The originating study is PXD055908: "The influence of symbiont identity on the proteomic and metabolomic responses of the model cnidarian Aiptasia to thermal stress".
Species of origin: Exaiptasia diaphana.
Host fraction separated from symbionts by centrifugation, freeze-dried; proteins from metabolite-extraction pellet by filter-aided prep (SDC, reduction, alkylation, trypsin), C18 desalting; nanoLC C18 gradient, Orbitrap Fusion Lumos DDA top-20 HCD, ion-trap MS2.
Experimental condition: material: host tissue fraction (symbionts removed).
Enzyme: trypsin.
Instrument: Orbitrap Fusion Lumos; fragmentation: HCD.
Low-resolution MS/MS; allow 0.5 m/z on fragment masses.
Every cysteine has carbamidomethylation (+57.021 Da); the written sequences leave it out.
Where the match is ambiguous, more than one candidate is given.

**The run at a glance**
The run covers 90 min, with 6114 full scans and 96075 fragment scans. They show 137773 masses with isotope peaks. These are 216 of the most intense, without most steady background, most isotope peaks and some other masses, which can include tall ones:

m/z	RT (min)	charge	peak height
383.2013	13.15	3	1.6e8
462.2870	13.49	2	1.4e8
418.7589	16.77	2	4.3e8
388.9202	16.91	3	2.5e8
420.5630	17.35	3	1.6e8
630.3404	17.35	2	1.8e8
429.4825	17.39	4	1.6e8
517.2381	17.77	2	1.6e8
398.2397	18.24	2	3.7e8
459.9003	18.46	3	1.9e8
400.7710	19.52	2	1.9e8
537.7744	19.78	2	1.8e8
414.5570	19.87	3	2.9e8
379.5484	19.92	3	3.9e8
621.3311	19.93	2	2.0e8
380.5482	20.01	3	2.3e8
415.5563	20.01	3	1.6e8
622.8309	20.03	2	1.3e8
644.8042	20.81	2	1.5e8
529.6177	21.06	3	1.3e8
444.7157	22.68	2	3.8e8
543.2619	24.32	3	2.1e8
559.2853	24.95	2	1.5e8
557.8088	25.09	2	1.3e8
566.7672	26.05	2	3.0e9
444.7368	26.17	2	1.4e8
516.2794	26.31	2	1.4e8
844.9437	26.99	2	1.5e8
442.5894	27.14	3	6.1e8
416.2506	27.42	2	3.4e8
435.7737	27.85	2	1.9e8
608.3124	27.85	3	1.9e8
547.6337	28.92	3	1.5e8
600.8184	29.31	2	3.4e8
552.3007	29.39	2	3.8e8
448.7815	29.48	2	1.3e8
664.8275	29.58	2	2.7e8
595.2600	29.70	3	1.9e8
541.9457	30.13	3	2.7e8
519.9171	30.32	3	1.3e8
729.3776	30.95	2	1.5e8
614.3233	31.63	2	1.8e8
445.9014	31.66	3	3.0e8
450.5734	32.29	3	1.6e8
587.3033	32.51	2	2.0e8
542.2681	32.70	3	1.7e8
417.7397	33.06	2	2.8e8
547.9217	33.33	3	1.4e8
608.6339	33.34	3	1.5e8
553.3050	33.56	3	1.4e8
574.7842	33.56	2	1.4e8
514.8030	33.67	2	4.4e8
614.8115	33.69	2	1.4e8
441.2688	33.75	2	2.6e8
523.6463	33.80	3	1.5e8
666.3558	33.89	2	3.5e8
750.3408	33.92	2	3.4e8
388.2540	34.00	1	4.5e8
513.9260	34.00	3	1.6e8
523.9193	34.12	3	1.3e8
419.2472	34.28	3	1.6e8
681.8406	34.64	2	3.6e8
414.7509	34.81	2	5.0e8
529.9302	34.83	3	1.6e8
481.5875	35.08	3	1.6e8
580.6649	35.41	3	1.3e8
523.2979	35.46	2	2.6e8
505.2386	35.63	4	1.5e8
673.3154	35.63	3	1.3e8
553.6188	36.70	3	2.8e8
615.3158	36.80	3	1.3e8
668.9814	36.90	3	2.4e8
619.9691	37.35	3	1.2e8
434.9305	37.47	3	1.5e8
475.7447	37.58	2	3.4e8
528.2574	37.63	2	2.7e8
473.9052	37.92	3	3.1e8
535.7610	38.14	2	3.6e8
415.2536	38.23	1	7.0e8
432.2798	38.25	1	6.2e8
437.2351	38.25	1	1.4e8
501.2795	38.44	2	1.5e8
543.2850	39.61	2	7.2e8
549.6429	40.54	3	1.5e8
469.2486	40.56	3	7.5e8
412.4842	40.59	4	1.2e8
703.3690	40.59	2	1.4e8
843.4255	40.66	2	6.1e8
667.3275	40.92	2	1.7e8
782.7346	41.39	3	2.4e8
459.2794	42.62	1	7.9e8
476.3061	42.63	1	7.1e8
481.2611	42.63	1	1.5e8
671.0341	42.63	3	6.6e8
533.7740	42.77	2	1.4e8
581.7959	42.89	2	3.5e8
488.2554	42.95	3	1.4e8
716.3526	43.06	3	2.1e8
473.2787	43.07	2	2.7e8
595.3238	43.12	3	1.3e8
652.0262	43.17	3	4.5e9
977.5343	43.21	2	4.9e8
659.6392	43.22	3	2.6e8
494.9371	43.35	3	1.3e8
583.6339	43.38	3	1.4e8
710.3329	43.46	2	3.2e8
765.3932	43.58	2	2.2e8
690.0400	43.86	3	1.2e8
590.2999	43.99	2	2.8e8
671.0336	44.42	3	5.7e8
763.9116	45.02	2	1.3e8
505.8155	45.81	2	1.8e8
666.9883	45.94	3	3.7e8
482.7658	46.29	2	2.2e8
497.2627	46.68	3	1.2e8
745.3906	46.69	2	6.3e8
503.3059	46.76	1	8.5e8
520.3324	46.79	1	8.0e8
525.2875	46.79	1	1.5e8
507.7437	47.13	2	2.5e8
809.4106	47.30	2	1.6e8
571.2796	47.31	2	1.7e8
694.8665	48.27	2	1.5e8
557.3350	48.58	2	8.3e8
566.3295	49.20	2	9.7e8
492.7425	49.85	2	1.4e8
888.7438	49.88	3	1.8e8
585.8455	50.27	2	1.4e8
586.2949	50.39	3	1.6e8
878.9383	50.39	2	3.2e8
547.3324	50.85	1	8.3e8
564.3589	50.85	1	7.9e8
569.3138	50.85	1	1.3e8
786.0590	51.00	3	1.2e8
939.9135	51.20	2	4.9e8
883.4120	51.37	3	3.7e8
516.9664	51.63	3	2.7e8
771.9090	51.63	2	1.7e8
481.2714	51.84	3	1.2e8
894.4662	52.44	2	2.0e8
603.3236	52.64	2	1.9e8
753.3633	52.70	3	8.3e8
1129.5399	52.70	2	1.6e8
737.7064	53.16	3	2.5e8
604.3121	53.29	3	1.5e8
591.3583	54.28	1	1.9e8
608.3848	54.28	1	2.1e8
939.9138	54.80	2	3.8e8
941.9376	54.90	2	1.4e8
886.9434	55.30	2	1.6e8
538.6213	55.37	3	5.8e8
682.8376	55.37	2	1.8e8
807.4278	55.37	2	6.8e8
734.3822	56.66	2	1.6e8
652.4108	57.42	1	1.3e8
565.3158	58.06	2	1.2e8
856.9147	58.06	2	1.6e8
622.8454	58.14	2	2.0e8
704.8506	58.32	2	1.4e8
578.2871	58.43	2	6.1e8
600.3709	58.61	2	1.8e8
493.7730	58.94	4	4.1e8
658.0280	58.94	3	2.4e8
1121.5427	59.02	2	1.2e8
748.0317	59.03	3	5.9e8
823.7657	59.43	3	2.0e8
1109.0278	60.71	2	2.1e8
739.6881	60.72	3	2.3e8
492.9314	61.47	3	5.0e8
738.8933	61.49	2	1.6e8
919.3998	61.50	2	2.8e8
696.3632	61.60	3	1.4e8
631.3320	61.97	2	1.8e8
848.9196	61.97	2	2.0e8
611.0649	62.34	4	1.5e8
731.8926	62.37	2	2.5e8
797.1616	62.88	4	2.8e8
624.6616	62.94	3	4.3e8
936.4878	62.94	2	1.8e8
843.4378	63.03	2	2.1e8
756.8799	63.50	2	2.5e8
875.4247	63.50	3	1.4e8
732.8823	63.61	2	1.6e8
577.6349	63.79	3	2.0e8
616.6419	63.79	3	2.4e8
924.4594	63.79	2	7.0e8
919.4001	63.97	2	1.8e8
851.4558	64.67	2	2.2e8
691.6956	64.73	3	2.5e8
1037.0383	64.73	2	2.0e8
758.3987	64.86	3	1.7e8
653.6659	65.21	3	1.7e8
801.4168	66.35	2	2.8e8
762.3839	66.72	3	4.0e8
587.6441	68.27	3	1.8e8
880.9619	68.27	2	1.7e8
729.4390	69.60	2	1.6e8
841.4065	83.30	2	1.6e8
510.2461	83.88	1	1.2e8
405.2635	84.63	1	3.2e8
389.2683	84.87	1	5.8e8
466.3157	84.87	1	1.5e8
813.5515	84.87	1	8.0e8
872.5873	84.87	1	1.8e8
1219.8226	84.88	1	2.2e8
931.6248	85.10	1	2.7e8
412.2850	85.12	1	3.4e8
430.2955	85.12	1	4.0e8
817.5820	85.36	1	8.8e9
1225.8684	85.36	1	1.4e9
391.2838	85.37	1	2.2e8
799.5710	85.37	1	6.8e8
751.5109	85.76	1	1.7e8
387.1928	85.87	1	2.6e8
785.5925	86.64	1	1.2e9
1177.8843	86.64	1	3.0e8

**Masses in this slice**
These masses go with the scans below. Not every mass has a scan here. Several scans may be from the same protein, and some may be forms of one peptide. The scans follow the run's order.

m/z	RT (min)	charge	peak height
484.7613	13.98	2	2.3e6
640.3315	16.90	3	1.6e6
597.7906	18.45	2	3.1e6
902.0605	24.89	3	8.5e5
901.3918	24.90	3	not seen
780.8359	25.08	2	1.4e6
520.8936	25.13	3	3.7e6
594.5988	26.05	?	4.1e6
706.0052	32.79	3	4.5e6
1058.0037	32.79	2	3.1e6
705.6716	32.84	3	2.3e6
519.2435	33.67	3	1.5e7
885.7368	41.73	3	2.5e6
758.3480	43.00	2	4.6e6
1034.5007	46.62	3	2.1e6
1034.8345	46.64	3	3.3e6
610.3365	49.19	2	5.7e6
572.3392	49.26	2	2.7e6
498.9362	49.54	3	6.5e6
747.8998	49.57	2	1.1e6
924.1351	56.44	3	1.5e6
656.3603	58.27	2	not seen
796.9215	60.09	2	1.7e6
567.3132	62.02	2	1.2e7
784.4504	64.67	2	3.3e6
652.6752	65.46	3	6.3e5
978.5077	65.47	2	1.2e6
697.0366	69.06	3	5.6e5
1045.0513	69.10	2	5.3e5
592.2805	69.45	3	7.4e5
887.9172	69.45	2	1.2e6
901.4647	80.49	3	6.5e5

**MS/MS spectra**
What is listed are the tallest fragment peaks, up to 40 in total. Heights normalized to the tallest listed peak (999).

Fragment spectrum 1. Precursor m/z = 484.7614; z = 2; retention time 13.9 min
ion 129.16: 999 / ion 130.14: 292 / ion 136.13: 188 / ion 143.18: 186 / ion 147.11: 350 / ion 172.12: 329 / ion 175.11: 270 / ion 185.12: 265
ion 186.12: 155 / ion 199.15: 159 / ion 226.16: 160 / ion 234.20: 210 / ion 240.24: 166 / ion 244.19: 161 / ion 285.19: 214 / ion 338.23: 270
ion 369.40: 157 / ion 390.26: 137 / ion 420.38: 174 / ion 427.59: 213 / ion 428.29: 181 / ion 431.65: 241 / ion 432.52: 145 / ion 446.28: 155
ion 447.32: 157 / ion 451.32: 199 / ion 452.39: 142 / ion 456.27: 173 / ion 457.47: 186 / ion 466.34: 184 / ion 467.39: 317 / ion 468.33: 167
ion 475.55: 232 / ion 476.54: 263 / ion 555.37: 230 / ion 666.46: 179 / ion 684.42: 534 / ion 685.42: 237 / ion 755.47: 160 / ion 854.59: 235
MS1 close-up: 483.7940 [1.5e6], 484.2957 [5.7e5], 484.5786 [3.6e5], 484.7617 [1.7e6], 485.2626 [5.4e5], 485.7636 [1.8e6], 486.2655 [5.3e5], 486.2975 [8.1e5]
Sequence: NGLEAHISK, 99%
Marked peaks: y(1)-H2O 129.16 | y(6) 684.42 | y(1) 147.11 | b(2) 172.12 | y(4)-NH3 or b(5)-H2O 467.39 | y(6) M+1 685.42 | y(8) 854.59 | y(5) 555.37 | b(3) 285.19 | y(2) 234.20 | y(4)-H2O 466.34

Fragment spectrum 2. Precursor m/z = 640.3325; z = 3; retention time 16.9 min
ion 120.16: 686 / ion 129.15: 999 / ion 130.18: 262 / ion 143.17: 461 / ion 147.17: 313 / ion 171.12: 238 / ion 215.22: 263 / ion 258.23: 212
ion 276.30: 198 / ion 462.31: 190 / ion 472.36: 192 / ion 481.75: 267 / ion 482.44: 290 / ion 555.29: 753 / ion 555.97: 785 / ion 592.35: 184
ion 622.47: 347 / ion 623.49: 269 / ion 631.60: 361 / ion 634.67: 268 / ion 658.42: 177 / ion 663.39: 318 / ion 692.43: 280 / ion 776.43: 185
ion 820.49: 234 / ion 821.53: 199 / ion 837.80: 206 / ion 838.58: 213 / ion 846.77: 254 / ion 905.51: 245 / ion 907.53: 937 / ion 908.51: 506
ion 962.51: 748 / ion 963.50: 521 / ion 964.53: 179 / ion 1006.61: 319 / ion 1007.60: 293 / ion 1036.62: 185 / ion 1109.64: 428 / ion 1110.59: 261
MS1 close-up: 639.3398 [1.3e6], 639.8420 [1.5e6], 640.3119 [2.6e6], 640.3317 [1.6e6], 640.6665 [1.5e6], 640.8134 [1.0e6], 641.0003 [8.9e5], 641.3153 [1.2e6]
Sequence: KVQDAENKVSQTETSVR, 90%
Marked peaks: y(8) 907.53 | y(8) M+1 908.51 | y(9) 1006.61 | y(6) 692.43 | parent-H2O+++ 634.67 | y(15)++ 846.77 | y(7) 820.49 | y(4) 462.31

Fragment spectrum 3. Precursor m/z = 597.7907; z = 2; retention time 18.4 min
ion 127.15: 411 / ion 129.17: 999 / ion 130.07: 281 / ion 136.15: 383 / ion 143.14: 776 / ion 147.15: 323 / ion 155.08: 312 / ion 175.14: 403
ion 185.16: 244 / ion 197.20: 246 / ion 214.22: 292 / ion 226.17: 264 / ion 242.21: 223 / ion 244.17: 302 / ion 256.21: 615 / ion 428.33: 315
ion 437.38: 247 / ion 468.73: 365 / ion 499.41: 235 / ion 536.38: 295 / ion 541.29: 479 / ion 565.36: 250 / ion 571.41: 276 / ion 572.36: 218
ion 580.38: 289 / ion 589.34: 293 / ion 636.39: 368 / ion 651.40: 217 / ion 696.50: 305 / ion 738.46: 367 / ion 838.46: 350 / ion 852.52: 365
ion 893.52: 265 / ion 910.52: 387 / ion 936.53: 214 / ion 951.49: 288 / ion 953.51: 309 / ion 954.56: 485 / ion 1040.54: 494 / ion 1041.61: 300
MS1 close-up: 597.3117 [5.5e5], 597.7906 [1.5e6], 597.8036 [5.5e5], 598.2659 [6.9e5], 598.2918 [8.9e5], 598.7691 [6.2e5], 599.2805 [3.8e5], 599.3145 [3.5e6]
Sequence: GPSTNSDVYVR, 99%
Marked peaks: y(2)-H2O 256.21 | y(9) 1040.54 | a(2) 127.15 | y(1) 175.14 | imm(Y) 136.15 | y(6) 738.46 | y(7) 852.52 | b(2) 155.08 | y(8) 953.51 | y(9) M+1 1041.61 | y(4) 536.38 | a(3) 214.22 | y(3) 437.38 | b(3) 242.21 | y(5) 651.40 | y(8)-NH3 936.53

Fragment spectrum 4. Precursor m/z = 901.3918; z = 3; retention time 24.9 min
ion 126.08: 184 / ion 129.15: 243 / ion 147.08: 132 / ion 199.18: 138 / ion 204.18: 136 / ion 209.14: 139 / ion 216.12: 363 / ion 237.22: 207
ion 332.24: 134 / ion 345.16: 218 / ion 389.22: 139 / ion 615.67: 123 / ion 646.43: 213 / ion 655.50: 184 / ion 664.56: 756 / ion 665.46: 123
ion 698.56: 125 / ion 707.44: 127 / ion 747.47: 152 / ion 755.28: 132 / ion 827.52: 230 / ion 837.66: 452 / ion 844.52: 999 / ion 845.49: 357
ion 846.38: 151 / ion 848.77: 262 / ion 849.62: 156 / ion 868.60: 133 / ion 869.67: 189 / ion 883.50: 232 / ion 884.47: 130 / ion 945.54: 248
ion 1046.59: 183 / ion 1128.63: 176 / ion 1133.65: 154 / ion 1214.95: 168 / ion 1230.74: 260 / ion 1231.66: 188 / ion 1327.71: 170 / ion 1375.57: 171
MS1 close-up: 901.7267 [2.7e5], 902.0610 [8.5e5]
Sequence: SQEWTETHESCPPSTTPTGEQNAK, 99%
Marked peaks: y(8) 844.52 | y(13)++ 664.56 | b(2) 216.12 | y(8) M+1 845.49 | y(12) 1230.74 | y(9) 945.54 | y(1)-H2O 129.15 | y(8)-NH3 827.52 | b(3) 345.16 | y(6) 646.43 | y(12) M+1 1231.66 | y(13)-H2O++ 655.50 | y(10) 1046.59 | b(9) 1128.63 | b(11) 1375.57 | y(13) 1327.71 | y(11) 1133.65 | y(7) 747.47 | b(2)-NH3 199.18 | y(3) 332.24 | y(1) 147.08

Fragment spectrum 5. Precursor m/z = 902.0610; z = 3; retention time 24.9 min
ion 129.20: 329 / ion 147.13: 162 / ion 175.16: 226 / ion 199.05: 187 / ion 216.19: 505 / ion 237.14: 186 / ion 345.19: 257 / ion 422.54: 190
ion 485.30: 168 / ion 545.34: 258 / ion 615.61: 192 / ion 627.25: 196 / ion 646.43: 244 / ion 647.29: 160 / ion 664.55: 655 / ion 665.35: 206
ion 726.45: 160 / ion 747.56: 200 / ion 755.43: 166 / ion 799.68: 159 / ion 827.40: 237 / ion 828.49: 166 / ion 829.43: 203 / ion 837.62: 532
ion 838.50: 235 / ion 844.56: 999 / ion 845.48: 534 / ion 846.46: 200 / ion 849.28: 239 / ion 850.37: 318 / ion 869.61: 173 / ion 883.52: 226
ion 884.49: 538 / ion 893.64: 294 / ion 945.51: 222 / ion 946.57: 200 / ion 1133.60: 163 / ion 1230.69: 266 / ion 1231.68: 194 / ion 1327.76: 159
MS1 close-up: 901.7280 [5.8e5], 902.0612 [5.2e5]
Sequence: SQEWTETHESCPPSTTPTGEQNAK as its M+2 isotope, 90%
Marked peaks: y(8) 844.56 | y(13)++ 664.55 | y(8) M+1 845.48 | b(2) 216.19 | y(1)-H2O 129.20 | y(12) 1230.69 | b(3) 345.19 | y(6) 646.43 | y(8)-NH3 827.40 | y(9) 945.51 | y(7) 747.56 | y(12) M+1 1231.68 | y(11) 1133.60 | y(1) 147.13 | y(13) 1327.76

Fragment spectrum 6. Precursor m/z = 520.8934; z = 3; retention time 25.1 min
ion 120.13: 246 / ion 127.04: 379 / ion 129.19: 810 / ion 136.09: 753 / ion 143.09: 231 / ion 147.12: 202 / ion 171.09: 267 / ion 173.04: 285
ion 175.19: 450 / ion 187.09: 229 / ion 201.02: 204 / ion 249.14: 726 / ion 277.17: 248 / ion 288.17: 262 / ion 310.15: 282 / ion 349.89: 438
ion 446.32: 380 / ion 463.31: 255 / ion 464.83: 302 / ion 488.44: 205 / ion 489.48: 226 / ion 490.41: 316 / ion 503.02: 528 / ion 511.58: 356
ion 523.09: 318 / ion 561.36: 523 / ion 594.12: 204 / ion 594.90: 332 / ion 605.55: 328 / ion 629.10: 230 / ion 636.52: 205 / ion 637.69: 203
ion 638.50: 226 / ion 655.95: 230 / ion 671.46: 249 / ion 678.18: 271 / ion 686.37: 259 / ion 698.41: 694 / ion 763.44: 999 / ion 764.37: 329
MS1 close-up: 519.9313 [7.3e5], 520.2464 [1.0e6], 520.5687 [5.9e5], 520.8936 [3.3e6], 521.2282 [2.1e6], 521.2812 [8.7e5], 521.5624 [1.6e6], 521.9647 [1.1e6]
Sequence: GDNSFDNLHDAAER, 99%
Marked peaks: y(6) 698.41 | y(5) 561.36 | y(1) 175.19 | y(6)++ 349.89 | y(4) 446.32 | b(2) 173.04 | y(8)++ 463.31 | imm(F) 120.13 | y(11)-H2O++ or b(12)++ 629.10 | b(11)++ or y(10)++ 594.12

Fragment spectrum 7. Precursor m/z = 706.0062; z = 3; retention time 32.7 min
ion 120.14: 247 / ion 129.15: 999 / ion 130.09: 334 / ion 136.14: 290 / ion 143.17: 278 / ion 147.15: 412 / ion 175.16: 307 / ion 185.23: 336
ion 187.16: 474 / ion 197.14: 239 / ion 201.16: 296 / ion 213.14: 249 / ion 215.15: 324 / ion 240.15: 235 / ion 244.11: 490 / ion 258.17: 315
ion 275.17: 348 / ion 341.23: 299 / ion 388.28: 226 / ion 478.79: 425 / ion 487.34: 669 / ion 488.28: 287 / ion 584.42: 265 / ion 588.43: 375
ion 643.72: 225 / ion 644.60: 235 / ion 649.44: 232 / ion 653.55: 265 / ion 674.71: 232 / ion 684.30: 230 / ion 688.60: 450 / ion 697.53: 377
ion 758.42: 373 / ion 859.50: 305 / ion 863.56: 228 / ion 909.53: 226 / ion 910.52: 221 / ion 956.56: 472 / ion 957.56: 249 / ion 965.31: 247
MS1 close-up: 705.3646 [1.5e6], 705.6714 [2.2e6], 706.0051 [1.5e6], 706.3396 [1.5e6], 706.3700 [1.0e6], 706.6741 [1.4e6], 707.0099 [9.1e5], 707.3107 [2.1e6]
Sequence: IVQQDVCDGGSPTGITPDQK as its M+1 isotope, 99%
Marked peaks: y(1)-H2O 129.15 | y(4) 487.34 | y(9) 956.56 | y(9)++ 478.79 | y(1) 147.15 | y(5) 588.43 | y(7) 758.42 | y(2) 275.17 | a(2) 185.23 | y(2)-NH3 258.17 | y(8) 859.50 | b(3) 341.23 | y(4) M+1 488.28 | b(5) 584.42 | y(9) M+1 957.56 | b(2) 213.14 | y(6)-NH3 684.30 | b(17)++ 863.56

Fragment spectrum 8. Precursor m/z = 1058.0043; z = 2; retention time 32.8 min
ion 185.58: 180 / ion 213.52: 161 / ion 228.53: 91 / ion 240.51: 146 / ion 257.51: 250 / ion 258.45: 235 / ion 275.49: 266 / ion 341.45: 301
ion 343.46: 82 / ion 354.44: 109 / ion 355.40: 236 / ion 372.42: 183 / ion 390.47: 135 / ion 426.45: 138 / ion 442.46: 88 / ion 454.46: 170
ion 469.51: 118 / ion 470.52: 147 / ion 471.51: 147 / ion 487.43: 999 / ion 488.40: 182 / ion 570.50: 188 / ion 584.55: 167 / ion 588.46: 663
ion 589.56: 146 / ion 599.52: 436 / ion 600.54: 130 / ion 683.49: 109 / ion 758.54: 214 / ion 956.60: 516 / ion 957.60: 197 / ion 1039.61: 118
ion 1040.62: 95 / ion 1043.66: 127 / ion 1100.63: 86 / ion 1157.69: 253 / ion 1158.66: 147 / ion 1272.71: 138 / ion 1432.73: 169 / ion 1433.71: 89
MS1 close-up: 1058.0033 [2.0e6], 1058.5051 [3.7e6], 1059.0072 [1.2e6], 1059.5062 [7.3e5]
Sequence: IVQQDVCDGGSPTGITPDQK, 99%
Marked peaks: y(4) 487.43 | y(5) 588.46 | y(9) 956.60 | b(3) 341.45 | y(2) 275.49 | y(12) 1157.69 | y(7) 758.54 | y(9) M+1 957.60 | y(5)-H2O or y(12)-H2O++ 570.50 | y(3)-H2O 372.42 | y(4) M+1 488.40 | y(14) 1432.73 | b(5) 584.55 | b(2) 213.52 | y(12) M+1 1158.66 | y(5) M+1 589.56 | y(13) 1272.71 | y(3) 390.47 | y(10) 1043.66 | b(4) 469.51 | b(6) 683.49 | y(14) M+1 1433.71 | y(11) 1100.63

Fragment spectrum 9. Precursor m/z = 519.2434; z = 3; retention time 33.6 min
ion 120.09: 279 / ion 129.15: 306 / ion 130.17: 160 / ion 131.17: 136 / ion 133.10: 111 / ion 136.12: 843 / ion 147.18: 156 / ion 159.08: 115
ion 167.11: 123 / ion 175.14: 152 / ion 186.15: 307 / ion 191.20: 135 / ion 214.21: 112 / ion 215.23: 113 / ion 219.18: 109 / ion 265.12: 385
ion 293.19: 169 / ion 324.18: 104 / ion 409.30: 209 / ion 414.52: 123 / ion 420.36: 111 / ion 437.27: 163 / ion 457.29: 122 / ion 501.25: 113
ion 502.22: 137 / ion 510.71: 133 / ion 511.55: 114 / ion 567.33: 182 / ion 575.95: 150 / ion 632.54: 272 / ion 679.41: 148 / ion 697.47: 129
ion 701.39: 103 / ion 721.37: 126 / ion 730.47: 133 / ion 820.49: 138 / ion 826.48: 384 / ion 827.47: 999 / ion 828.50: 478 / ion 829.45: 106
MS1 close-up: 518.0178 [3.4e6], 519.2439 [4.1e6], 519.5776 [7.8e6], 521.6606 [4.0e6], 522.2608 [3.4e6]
Sequence: YELEGHPYFSSAR, 99%
Marked peaks: y(7) 827.47 | imm(Y) 136.12 | y(7) M+1 828.50 | a(2) 265.12 | b(7) 826.48 | imm(F) 120.09 | y(11)++ 632.54 | y(5) 567.33 | b(2) 293.19 | y(1) 175.14 | y(10)++ 575.95 | y(6) 730.47 | y(7)++ 414.52 | y(4) 420.36

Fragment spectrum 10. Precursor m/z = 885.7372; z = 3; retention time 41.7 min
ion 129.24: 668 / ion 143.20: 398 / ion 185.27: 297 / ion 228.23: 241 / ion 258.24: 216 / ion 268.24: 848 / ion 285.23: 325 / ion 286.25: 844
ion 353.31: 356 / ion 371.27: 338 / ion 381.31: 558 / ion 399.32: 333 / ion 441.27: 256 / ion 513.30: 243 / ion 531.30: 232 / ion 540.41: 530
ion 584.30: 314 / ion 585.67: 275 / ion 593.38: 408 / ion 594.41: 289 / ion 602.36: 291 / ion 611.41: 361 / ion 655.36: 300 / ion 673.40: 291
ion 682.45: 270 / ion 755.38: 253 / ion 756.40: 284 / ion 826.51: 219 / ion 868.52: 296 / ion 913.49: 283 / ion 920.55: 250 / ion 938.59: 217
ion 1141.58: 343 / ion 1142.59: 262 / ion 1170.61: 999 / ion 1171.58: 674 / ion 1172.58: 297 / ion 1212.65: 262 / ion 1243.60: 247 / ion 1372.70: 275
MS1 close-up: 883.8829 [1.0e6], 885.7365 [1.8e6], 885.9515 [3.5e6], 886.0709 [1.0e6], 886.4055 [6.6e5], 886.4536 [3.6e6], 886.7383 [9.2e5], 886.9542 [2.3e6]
Sequence: unknown

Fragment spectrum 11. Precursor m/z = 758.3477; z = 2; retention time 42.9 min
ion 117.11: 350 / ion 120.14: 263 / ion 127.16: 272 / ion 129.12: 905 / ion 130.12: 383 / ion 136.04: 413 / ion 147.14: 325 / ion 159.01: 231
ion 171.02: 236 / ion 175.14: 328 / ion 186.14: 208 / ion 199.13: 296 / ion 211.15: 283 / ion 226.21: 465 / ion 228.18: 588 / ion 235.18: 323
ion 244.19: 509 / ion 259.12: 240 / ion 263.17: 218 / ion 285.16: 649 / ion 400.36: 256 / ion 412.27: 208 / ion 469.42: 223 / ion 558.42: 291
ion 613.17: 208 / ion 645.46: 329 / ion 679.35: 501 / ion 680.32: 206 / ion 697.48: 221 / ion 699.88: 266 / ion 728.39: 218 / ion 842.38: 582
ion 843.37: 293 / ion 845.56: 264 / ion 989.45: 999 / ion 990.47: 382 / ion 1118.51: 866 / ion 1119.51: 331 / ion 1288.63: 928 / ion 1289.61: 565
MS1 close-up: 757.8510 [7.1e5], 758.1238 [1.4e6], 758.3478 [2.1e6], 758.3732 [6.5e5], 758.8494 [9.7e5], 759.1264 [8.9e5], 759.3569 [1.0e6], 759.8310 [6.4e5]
Sequence: VQGLEFYTENCR, 99%
Marked peaks: y(7) 989.45 | y(10) 1288.63 | y(8) 1118.51 | b(3) 285.16 | b(2) 228.18 | y(6) 842.38 | y(10) M+1 1289.61 | y(5) 679.35 | imm(Y) 136.04 | y(7) M+1 990.47 | y(8) M+1 1119.51 | y(1) 175.14 | y(6) M+1 843.37 | b(2)-NH3 211.15 | y(11)-H2O++ 699.88 | imm(F) 120.14 | y(5) M+1 680.32

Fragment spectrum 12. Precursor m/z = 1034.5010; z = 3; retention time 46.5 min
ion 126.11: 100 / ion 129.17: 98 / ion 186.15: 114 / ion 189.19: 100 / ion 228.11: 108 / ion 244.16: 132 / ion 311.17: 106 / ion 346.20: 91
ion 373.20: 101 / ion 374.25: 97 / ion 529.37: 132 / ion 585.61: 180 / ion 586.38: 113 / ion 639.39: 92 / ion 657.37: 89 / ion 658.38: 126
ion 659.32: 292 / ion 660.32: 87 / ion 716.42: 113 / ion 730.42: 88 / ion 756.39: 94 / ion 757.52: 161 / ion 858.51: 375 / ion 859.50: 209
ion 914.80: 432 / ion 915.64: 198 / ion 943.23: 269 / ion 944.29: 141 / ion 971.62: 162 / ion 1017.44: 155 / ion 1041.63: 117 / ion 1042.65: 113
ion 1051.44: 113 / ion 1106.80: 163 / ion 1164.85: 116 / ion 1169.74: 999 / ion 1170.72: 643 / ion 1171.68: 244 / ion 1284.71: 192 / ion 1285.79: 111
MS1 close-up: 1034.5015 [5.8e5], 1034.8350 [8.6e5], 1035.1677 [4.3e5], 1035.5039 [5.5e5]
Sequence: STGQETAVVQTDGPPDAYDPTITVERPEK, 99%
Marked peaks: y(10) 1169.74 | y(10) M+1 1170.72 | y(16)++ 914.80 | y(7) 858.51 | y(17)++ 943.23 | y(7) M+1 859.50 | y(11) 1284.71 | y(10)++ 585.61 | y(8) 971.62 | y(6) 757.52 | y(4) 529.37 | y(5) 658.38 | y(21)++ 1164.85 | y(19)++ 1051.44 | y(11) M+1 1285.79 | b(3)-H2O 228.11 | y(3) 373.20 | b(2) 189.19 | y(1)-H2O 129.17 | b(8)-H2O 756.39 | a(4) 346.20 | b(7)-H2O 657.37

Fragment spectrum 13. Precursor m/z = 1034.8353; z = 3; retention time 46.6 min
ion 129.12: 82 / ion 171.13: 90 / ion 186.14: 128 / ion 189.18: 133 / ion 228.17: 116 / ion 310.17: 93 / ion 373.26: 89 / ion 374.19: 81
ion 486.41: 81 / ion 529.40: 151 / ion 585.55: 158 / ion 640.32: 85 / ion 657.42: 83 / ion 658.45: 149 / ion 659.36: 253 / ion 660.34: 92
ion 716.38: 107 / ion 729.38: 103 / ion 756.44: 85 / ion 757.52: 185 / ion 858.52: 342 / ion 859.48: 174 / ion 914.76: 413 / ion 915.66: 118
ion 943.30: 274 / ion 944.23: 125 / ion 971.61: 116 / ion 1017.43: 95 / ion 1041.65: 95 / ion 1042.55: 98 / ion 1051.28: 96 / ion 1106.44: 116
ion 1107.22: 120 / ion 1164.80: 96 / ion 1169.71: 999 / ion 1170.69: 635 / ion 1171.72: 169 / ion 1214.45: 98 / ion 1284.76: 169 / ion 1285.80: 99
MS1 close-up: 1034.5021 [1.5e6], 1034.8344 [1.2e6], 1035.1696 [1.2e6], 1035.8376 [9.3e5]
Sequence: STGQETAVVQTDGPPDAYDPTITVERPEK as its M+1 isotope, 99%
Marked peaks: y(10) 1169.71 | y(10) M+1 1170.69 | y(16)++ 914.76 | y(7) 858.52 | y(17)++ 943.30 | y(6) 757.52 | y(7) M+1 859.48 | y(11) 1284.76 | y(10)++ 585.55 | y(4) 529.40 | y(5) 658.45 | b(2) 189.18 | b(3)-H2O 228.17 | y(8) 971.61 | y(11) M+1 1285.80 | y(22)++ 1214.45 | y(19)++ 1051.28 | y(21)++ 1164.80 | b(2)-H2O 171.13 | y(3) 373.26 | y(5)-H2O 640.32 | b(8)-H2O 756.44 | b(7)-H2O 657.42 | y(1)-H2O 129.12 | y(8)++ 486.41

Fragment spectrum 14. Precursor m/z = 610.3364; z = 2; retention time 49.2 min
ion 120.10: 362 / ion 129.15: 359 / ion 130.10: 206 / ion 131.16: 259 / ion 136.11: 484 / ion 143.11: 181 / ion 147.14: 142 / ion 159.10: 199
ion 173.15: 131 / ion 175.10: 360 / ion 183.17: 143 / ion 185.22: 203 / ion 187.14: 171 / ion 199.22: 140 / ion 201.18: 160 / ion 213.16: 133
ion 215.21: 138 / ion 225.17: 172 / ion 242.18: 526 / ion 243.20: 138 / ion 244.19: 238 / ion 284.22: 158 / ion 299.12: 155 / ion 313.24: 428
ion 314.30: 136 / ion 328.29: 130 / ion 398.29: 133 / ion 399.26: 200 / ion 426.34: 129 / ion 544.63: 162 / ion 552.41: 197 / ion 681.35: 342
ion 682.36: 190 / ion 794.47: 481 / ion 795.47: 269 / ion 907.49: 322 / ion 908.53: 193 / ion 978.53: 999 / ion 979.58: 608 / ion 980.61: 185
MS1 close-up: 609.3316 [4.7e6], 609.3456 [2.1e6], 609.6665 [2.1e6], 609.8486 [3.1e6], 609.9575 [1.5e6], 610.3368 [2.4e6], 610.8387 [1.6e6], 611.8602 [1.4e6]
Sequence: LQALLEVYDR, 99%
Marked peaks: y(8) 978.53 | y(8) M+1 979.58 | b(2) 242.18 | imm(Y) 136.11 | y(6) 794.47 | b(3) 313.24 | y(1) 175.10 | y(5) 681.35 | y(7) 907.49 | y(6) M+1 795.47 | y(4) 552.41 | y(7) M+1 908.53 | y(5) M+1 682.36 | b(2)-NH3 225.17 | a(4) 398.29 | b(4) 426.34

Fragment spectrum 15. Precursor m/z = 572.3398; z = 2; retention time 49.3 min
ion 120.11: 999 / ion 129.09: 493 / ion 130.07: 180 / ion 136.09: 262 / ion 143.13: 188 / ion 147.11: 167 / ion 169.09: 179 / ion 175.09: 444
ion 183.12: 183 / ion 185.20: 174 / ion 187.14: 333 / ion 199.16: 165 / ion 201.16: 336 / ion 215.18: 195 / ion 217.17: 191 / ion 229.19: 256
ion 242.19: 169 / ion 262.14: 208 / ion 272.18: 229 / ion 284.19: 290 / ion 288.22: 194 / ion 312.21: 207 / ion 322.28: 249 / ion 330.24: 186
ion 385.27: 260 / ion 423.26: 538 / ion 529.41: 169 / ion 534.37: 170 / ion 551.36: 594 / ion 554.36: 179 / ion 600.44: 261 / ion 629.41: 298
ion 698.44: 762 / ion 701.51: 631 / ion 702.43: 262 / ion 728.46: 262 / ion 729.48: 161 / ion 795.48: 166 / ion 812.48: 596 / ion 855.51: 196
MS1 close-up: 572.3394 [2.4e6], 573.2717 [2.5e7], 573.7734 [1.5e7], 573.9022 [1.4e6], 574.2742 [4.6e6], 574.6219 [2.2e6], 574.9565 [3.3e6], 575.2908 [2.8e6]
Sequence: LDTITAIIQR, 99%
Marked peaks: y(6) 701.51 | y(1) 175.09 | a(2) 201.16 | y(6) M+1 702.43 | b(7) 728.46 | y(5) 600.44 | b(2) 229.19 | b(3)-H2O 312.21 | b(3) 330.24 | y(4) 529.41 | b(7) M+1 729.48

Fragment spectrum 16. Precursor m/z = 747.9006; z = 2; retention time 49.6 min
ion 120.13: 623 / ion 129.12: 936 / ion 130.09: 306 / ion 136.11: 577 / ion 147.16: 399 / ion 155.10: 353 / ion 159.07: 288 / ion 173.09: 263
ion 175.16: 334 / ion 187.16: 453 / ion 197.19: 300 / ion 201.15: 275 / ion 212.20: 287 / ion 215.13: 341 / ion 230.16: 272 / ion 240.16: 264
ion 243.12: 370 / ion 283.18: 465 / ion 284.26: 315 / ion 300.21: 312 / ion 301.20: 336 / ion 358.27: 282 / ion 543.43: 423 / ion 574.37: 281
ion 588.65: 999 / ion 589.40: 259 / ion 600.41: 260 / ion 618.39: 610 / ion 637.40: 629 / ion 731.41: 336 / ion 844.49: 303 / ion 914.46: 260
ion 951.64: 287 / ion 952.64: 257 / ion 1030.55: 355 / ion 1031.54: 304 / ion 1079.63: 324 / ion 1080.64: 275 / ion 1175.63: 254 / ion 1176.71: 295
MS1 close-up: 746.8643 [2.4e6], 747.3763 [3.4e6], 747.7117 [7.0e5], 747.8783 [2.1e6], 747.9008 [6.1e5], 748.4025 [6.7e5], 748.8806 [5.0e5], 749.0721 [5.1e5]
Sequence: LTAEEALSHPWLK, 99%
Marked peaks: y(1)-H2O 129.12 | b(11)++ 618.39 | a(2) 187.16 | y(4) 543.43 | y(1) 147.16 | b(2) 215.13 | b(2)-H2O 197.19 | imm(W) 159.07 | y(8) 951.64

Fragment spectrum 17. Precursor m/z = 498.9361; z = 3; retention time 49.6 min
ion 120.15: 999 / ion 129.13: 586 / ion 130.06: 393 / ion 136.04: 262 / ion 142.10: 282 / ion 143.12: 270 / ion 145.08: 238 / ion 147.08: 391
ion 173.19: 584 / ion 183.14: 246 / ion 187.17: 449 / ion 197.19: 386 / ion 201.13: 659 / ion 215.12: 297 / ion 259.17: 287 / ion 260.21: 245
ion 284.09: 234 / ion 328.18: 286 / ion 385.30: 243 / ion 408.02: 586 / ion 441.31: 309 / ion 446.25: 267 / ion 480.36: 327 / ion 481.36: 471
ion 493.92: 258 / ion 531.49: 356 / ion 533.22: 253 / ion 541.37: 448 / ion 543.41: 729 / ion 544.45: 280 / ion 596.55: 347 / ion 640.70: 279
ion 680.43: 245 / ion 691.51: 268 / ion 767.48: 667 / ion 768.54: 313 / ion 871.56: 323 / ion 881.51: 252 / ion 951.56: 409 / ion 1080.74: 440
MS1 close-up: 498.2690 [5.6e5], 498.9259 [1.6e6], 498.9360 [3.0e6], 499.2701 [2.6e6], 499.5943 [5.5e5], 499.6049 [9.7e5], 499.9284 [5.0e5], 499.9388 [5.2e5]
The same neutral mass as scan 16, at another charge and at about the same time. Recurring here: scan 16's b(2), y(1), y(4) and y(8).
Sequence: LTAEEALSHPWLK, 99%
Marked peaks: y(4) 543.41 | y(6) 767.48 | y(1)-H2O 129.13 | b(8)++ 408.02 | a(2) 187.17 | y(9) 1080.74 | y(8) 951.56 | y(1) 147.08 | b(2)-H2O 197.19 | y(6) M+1 768.54 | b(2) 215.12 | y(4) M+1 544.45 | y(11)++ 640.70 | y(12)++ 691.51 | y(3) 446.25 | y(5) 680.43

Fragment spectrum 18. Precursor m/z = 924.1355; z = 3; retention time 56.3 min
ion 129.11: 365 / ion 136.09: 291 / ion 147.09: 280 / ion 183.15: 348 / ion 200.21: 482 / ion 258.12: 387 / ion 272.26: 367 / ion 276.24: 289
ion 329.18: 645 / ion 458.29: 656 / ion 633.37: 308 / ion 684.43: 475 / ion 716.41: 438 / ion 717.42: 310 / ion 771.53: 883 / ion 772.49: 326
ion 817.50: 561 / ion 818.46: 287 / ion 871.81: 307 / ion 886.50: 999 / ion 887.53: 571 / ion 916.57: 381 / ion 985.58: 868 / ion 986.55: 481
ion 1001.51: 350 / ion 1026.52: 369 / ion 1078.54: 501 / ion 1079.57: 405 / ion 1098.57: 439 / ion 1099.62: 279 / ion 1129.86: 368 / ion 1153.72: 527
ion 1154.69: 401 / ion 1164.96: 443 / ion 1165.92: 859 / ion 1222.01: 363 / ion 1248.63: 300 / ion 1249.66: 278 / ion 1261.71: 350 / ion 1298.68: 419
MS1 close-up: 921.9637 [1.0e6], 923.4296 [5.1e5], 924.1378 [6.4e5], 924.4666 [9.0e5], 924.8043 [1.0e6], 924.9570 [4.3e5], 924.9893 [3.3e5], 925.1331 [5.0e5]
Sequence: AQEIAQENRLPCVYLVDSGGANLPR, 99%
Marked peaks: y(9) 886.50 | y(8) 771.53 | y(10) 985.58 | b(3) 329.18 | y(9) M+1 887.53 | b(10) 1153.72 | b(2) 200.21 | y(10) M+1 986.55 | y(7) 684.43 | y(21)++ 1164.96 | y(11) 1098.57 | b(24)++ 1298.68 | b(10) M+1 1154.69 | y(20)++ 1129.86 | y(2) 272.26 | y(22)++ 1222.01 | y(18)++ 1001.51 | y(12) 1261.71 | b(2)-NH3 183.15 | y(8) M+1 772.49 | imm(Y) 136.09 | y(11) M+1 1099.62

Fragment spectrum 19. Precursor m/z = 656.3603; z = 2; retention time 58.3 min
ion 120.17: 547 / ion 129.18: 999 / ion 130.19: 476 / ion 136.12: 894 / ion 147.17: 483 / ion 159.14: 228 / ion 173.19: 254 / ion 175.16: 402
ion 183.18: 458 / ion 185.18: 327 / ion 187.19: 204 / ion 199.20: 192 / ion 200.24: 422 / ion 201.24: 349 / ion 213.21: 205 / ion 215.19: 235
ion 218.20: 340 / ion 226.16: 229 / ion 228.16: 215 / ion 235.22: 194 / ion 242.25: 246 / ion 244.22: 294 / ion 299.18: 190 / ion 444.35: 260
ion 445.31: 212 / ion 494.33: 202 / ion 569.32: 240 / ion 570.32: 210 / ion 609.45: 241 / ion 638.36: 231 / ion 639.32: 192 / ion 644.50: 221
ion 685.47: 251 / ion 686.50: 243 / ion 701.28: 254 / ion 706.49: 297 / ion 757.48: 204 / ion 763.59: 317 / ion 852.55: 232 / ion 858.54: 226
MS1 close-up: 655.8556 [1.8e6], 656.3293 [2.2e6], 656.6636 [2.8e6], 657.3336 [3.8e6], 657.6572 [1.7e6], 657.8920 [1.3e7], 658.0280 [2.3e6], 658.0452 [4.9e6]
Sequence: [-17.0265]-QVDKDLEAVLAK, 90%
Marked peaks: y(1)-H2O 129.18 | y(1) 147.17 | a(2) 183.18 | y(2)-H2O 200.24 | y(2) 218.20 | b(5) 569.32 | y(8) 858.54

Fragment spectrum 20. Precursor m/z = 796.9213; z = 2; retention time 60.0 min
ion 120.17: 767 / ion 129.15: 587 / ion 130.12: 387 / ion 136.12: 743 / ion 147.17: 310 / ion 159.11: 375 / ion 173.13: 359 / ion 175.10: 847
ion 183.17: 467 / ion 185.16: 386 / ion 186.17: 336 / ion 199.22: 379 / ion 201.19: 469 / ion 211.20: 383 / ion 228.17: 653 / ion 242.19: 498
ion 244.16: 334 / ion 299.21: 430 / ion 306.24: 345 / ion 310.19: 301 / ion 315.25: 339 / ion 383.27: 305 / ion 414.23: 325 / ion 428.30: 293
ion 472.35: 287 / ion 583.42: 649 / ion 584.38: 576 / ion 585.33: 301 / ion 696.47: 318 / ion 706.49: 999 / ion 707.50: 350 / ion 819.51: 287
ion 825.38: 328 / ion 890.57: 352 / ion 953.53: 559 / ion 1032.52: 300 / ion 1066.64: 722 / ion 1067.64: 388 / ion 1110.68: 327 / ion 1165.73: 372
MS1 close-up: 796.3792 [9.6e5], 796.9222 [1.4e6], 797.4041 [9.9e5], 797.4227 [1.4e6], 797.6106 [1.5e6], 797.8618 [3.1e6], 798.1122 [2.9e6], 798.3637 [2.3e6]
Sequence: LNAEVIQEICLYK, 99%
Marked peaks: imm(Y) 136.12 | y(8) 1066.64 | b(2) 228.17 | y(4) or y(9)++ 583.42 | y(1)-H2O 129.15 | y(7) 953.53 | b(3) 299.21 | y(8) M+1 1067.64 | b(2)-NH3 211.20 | y(9) 1165.73 | y(6) 825.38 | y(5) 696.47 | y(1) 147.17 | y(2) 310.19 | b(4) 428.30

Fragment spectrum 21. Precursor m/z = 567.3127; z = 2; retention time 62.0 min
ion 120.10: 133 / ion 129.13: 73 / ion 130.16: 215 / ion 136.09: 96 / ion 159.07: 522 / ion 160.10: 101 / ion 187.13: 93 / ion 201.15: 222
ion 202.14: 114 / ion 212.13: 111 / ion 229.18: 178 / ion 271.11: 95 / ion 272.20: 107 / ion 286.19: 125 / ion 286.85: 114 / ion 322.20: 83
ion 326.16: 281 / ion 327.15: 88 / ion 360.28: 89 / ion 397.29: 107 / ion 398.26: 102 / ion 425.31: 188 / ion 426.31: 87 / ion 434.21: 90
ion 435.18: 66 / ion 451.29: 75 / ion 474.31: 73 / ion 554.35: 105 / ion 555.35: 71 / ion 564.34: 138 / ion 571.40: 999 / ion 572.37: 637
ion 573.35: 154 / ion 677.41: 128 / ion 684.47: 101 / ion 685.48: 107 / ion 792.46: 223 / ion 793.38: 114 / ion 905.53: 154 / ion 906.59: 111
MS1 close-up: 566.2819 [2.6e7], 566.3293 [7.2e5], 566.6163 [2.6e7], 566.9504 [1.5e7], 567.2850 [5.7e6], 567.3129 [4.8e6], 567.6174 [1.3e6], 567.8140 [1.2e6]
Sequence: EVIDLIEFR, 99%
Marked peaks: y(6) 792.46 | a(2) 201.15 | b(2) 229.18 | y(7) 905.53 | y(4) 564.34 | imm(F) 120.10 | y(5) 677.41 | y(6) M+1 793.38 | y(7) M+1 906.59 | y(3)-NH3 434.21 | y(2) 322.20 | y(3) 451.29

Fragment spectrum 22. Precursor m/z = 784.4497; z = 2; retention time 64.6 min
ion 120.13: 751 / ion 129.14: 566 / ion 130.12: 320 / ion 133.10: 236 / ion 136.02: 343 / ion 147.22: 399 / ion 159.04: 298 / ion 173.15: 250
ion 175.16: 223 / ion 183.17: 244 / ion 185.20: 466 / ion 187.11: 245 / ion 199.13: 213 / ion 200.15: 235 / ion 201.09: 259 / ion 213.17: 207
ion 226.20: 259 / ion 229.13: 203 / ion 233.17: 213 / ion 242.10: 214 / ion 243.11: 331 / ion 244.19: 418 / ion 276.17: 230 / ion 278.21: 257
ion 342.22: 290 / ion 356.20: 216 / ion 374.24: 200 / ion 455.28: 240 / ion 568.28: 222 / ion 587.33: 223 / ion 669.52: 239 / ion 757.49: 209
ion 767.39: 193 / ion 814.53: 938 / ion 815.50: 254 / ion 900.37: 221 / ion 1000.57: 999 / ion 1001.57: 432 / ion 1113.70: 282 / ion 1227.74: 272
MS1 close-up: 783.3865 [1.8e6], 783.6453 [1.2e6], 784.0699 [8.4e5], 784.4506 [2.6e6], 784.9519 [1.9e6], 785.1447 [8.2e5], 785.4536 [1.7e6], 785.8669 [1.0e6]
Sequence: VLQNLWGGINNLVK, 99%
Marked peaks: y(9) 1000.57 | y(8) 814.53 | y(1)-H2O 129.14 | a(2) 185.20 | y(9) M+1 1001.57 | y(1) 147.22 | imm(W) 159.04 | y(10) 1113.70 | y(11) 1227.74 | y(8) M+1 815.50 | b(4) 455.28 | y(5) 587.33 | b(5) 568.28 | y(7) 757.49 | b(2) 213.17 | y(2)-NH3 229.13

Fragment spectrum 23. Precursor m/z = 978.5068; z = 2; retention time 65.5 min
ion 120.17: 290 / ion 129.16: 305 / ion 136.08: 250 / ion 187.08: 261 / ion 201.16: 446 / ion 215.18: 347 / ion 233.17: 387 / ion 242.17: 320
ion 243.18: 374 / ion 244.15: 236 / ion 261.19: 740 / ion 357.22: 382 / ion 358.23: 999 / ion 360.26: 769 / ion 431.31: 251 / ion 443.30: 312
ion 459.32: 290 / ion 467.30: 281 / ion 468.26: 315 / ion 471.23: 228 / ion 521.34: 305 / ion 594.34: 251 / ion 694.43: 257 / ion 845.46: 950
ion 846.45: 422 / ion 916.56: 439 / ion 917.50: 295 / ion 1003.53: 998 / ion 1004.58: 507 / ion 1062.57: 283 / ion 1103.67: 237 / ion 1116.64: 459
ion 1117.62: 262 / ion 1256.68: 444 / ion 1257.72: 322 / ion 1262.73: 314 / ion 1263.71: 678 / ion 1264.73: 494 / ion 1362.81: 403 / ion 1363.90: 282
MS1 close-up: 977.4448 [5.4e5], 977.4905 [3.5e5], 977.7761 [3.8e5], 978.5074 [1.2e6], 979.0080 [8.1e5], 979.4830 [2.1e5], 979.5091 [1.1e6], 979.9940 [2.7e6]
Sequence: FSPYVVFISAPNISASEK, 90%
Marked peaks: y(10) 1003.53 | y(8) 845.46 | y(12) 1263.71 | y(10) M+1 1004.58 | y(12) M+1 1264.73 | y(11) 1116.64 | y(9) 916.56 | y(8) M+1 846.45 | y(13) 1362.81 | y(1)-H2O 129.16 | y(5) 521.34 | y(9) M+1 917.50 | y(13) M+1 1363.90 | a(4) 467.30 | y(11) M+1 1117.62 | b(5) 594.34 | imm(Y) 136.08

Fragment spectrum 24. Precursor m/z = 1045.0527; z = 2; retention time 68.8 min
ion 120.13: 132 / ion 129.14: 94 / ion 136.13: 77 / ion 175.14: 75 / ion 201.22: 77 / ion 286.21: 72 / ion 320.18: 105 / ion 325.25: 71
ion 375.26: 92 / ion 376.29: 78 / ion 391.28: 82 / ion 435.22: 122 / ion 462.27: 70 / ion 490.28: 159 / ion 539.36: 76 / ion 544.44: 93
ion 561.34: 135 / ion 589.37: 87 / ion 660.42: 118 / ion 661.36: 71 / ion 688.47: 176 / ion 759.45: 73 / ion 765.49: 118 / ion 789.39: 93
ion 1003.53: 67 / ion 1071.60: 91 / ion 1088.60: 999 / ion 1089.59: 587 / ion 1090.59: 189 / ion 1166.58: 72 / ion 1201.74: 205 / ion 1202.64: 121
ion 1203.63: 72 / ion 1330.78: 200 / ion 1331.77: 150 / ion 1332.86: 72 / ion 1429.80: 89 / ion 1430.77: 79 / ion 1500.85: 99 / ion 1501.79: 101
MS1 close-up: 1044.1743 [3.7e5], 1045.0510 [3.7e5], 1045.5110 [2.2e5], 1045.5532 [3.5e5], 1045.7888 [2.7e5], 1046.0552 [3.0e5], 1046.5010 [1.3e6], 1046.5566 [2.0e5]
Sequence: VADFGVAVELPPEGYIISGR, 90%
Marked peaks: y(10) 1088.60 | y(10) M+1 1089.59 | y(11) 1201.74 | y(12) 1330.78 | b(5) 490.28 | y(12) M+1 1331.77 | a(6) 561.34 | imm(F) 120.13 | y(11) M+1 1202.64 | y(7) 765.49 | b(7) 660.42 | y(14) M+1 1501.79 | y(14) 1500.85 | y(10)-NH3 1071.60 | y(13) 1429.80 | b(6) 589.37 | y(13) M+1 1430.77 | imm(Y) 136.13 | y(1) 175.14 | b(8) 759.45 | b(3) 286.21 | a(5) 462.27

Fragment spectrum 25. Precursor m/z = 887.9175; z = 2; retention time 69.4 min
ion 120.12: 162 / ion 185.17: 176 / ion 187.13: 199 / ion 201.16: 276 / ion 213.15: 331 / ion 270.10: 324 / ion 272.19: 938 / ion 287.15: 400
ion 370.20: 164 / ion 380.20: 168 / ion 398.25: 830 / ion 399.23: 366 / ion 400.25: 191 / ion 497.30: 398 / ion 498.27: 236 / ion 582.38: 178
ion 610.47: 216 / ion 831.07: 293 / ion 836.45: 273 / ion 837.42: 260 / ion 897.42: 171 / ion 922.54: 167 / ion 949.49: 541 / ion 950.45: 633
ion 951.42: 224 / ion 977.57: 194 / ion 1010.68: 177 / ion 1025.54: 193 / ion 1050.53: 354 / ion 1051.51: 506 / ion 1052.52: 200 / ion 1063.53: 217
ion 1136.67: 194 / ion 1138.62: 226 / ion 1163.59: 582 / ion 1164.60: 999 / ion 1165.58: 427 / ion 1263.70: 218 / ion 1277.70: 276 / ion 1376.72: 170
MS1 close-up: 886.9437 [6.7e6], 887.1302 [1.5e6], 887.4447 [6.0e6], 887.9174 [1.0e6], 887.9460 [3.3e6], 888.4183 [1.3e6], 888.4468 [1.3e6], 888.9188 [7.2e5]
Sequence: ASETTFLQSFFEDPR, 90%
Marked peaks: y(2) 272.19 | b(3)-H2O 270.10 | y(9) 1138.62 | y(8) 1025.54 | y(7) 897.42 | y(3)-NH3 370.20 | imm(F) 120.12

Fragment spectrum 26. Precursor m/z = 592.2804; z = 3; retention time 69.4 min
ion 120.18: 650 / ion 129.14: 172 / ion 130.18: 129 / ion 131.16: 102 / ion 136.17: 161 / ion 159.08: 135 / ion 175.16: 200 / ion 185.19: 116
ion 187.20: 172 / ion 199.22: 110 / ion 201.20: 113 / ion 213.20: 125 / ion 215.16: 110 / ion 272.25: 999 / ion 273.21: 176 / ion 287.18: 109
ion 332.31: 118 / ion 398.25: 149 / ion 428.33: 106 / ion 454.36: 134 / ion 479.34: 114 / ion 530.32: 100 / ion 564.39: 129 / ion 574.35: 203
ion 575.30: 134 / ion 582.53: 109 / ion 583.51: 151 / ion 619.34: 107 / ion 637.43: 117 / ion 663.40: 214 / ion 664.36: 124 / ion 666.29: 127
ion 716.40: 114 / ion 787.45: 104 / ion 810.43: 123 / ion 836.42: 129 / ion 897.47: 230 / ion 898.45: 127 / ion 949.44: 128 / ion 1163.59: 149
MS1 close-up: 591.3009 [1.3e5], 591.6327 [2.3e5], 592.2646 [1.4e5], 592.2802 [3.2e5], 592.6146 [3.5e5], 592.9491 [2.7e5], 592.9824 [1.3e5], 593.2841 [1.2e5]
Sequence: ASETTFLQSFFEDPR, 99%
Marked peaks: y(2) 272.25 | imm(F) 120.18 | y(7) 897.47 | y(5) 663.40 | y(1) 175.16 | b(2) 159.08 | y(7) M+1 898.45 | y(6) 810.43 | y(5)++ 332.31 | b(6) 637.43 | b(6)-H2O 619.34

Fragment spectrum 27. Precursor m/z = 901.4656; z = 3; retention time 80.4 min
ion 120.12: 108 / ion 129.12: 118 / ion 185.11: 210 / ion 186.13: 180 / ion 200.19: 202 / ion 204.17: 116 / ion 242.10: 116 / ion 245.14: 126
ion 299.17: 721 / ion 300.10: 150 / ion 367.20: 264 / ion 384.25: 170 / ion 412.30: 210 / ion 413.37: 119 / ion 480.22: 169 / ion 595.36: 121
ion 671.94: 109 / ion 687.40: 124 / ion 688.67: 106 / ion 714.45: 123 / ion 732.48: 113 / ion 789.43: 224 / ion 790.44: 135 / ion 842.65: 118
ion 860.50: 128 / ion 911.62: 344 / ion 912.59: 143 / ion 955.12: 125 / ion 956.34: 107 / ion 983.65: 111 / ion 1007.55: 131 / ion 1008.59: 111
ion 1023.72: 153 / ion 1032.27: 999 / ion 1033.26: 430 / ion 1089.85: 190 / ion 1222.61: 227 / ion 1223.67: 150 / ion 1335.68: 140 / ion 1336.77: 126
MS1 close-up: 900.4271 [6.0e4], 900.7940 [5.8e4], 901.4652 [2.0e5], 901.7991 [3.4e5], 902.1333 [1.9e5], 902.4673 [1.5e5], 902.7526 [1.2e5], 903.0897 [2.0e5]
Sequence: IANLLDPGSPFLELSQFAGHDLYGK, 99%
Marked peaks: y(19)++ 1032.27 | b(3) 299.17 | y(16)++ 911.62 | y(3) 367.20 | y(11) 1222.61 | y(7) 789.43 | b(4) 412.30 | b(2) 185.11 | y(20)++ 1089.85 | a(4) 384.25 | y(4) 480.22 | y(11) M+1 1223.67 | y(12) 1335.68 | y(7) M+1 790.44 | y(9) 1007.55 | y(8) 860.50 | y(12) M+1 1336.77 | y(17)++ 955.12 | y(6)-H2O 714.45 | y(5) 595.36 | y(1)-H2O 129.12 | y(2) 204.17 | y(6) 732.48 | y(18)++ 983.65 | imm(F) 120.12 | y(19)+++ 688.67

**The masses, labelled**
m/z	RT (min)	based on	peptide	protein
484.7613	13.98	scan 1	NGLEAHISK	Uncharacterized protein (A0A913Y531)
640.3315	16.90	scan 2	KVQDAENKVSQTETSVR	Uncharacterized protein (A0A913Y531)
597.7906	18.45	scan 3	GPSTNSDVYVR	Peripheral plasma membrane protein CASK (A0A913XCI4)
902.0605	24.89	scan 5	SQEWTETHESCPPSTTPTGEQNAK as its M+2 isotope	Peripheral plasma membrane protein CASK (A0A913XCI4)
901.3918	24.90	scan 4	SQEWTETHESCPPSTTPTGEQNAK	Peripheral plasma membrane protein CASK (A0A913XCI4)
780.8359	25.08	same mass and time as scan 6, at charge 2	GDNSFDNLHDAAER	Uncharacterized protein (A0A913Y531)
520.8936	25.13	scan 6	GDNSFDNLHDAAER	Uncharacterized protein (A0A913Y531)
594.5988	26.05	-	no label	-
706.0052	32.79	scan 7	IVQQDVCDGGSPTGITPDQK as its M+1 isotope	Uncharacterized protein (A0A913Y531)
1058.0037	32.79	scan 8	IVQQDVCDGGSPTGITPDQK	Uncharacterized protein (A0A913Y531)
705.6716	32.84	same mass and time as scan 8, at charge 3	IVQQDVCDGGSPTGITPDQK	Uncharacterized protein (A0A913Y531)
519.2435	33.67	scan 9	YELEGHPYFSSAR	methylcrotonoyl-CoA carboxylase (A0A913XRB5)
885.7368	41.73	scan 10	no label	-
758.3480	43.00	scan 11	VQGLEFYTENCR	Uncharacterized protein (A0A913Y531)
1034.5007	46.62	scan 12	STGQETAVVQTDGPPDAYDPTITVERPEK	Peripheral plasma membrane protein CASK (A0A913XCI4)
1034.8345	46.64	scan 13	STGQETAVVQTDGPPDAYDPTITVERPEK as its M+1 isotope	Peripheral plasma membrane protein CASK (A0A913XCI4)
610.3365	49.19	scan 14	LQALLEVYDR	Peripheral plasma membrane protein CASK (A0A913XCI4)
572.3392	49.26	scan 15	LDTITAIIQR	Peripheral plasma membrane protein CASK (A0A913XCI4)
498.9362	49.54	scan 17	LTAEEALSHPWLK	Peripheral plasma membrane protein CASK (A0A913XCI4)
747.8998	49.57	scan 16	LTAEEALSHPWLK	Peripheral plasma membrane protein CASK (A0A913XCI4)
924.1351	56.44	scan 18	AQEIAQENRLPCVYLVDSGGANLPR	methylcrotonoyl-CoA carboxylase (A0A913XRB5)
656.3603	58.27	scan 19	[-17.0265]-QVDKDLEAVLAK	Uncharacterized protein (A0A913Y531)
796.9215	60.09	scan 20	LNAEVIQEICLYK	Uncharacterized protein (A0A913Y531)
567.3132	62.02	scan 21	EVIDLIEFR	Peripheral plasma membrane protein CASK (A0A913XCI4)
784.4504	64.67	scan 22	VLQNLWGGINNLVK	Uncharacterized protein (A0A913Y531)
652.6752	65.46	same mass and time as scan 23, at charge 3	FSPYVVFISAPNISASEK	Peripheral plasma membrane protein CASK (A0A913XCI4)
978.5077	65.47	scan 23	FSPYVVFISAPNISASEK	Peripheral plasma membrane protein CASK (A0A913XCI4)
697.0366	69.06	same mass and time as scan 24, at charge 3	VADFGVAVELPPEGYIISGR	Peripheral plasma membrane protein CASK (A0A913XCI4)
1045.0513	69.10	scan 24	VADFGVAVELPPEGYIISGR	Peripheral plasma membrane protein CASK (A0A913XCI4)
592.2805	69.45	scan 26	ASETTFLQSFFEDPR	Peripheral plasma membrane protein CASK (A0A913XCI4)
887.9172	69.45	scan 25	ASETTFLQSFFEDPR	Peripheral plasma membrane protein CASK (A0A913XCI4)
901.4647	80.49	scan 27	IANLLDPGSPFLELSQFAGHDLYGK	methylcrotonoyl-CoA carboxylase (A0A913XRB5)

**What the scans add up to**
- Scans 1, 2, 6, 7, 8, 11, 19, 20 and 22: 8 peptides of Uncharacterized protein (A0A913Y531). These scans cover residues 135-146, 156-169, 348-364, 372-380, 476-489, 521-532, 537-556 and 572-584 of its 618 residues.
- Scans 3, 4, 5, 12, 13, 14, 15, 16, 17, 21, 23, 24, 25 and 26: 10 peptides of Peripheral plasma membrane protein CASK (A0A913XCI4). These scans cover residues 157-176, 262-274, 361-418, 451-479, 568-578, 781-790 and 811-828 of its 896 residues.
- Scans 9, 18 and 27: 3 peptides of methylcrotonoyl-CoA carboxylase (A0A913XRB5). These scans cover residues 94-118, 163-187 and 520-532 of its 570 residues.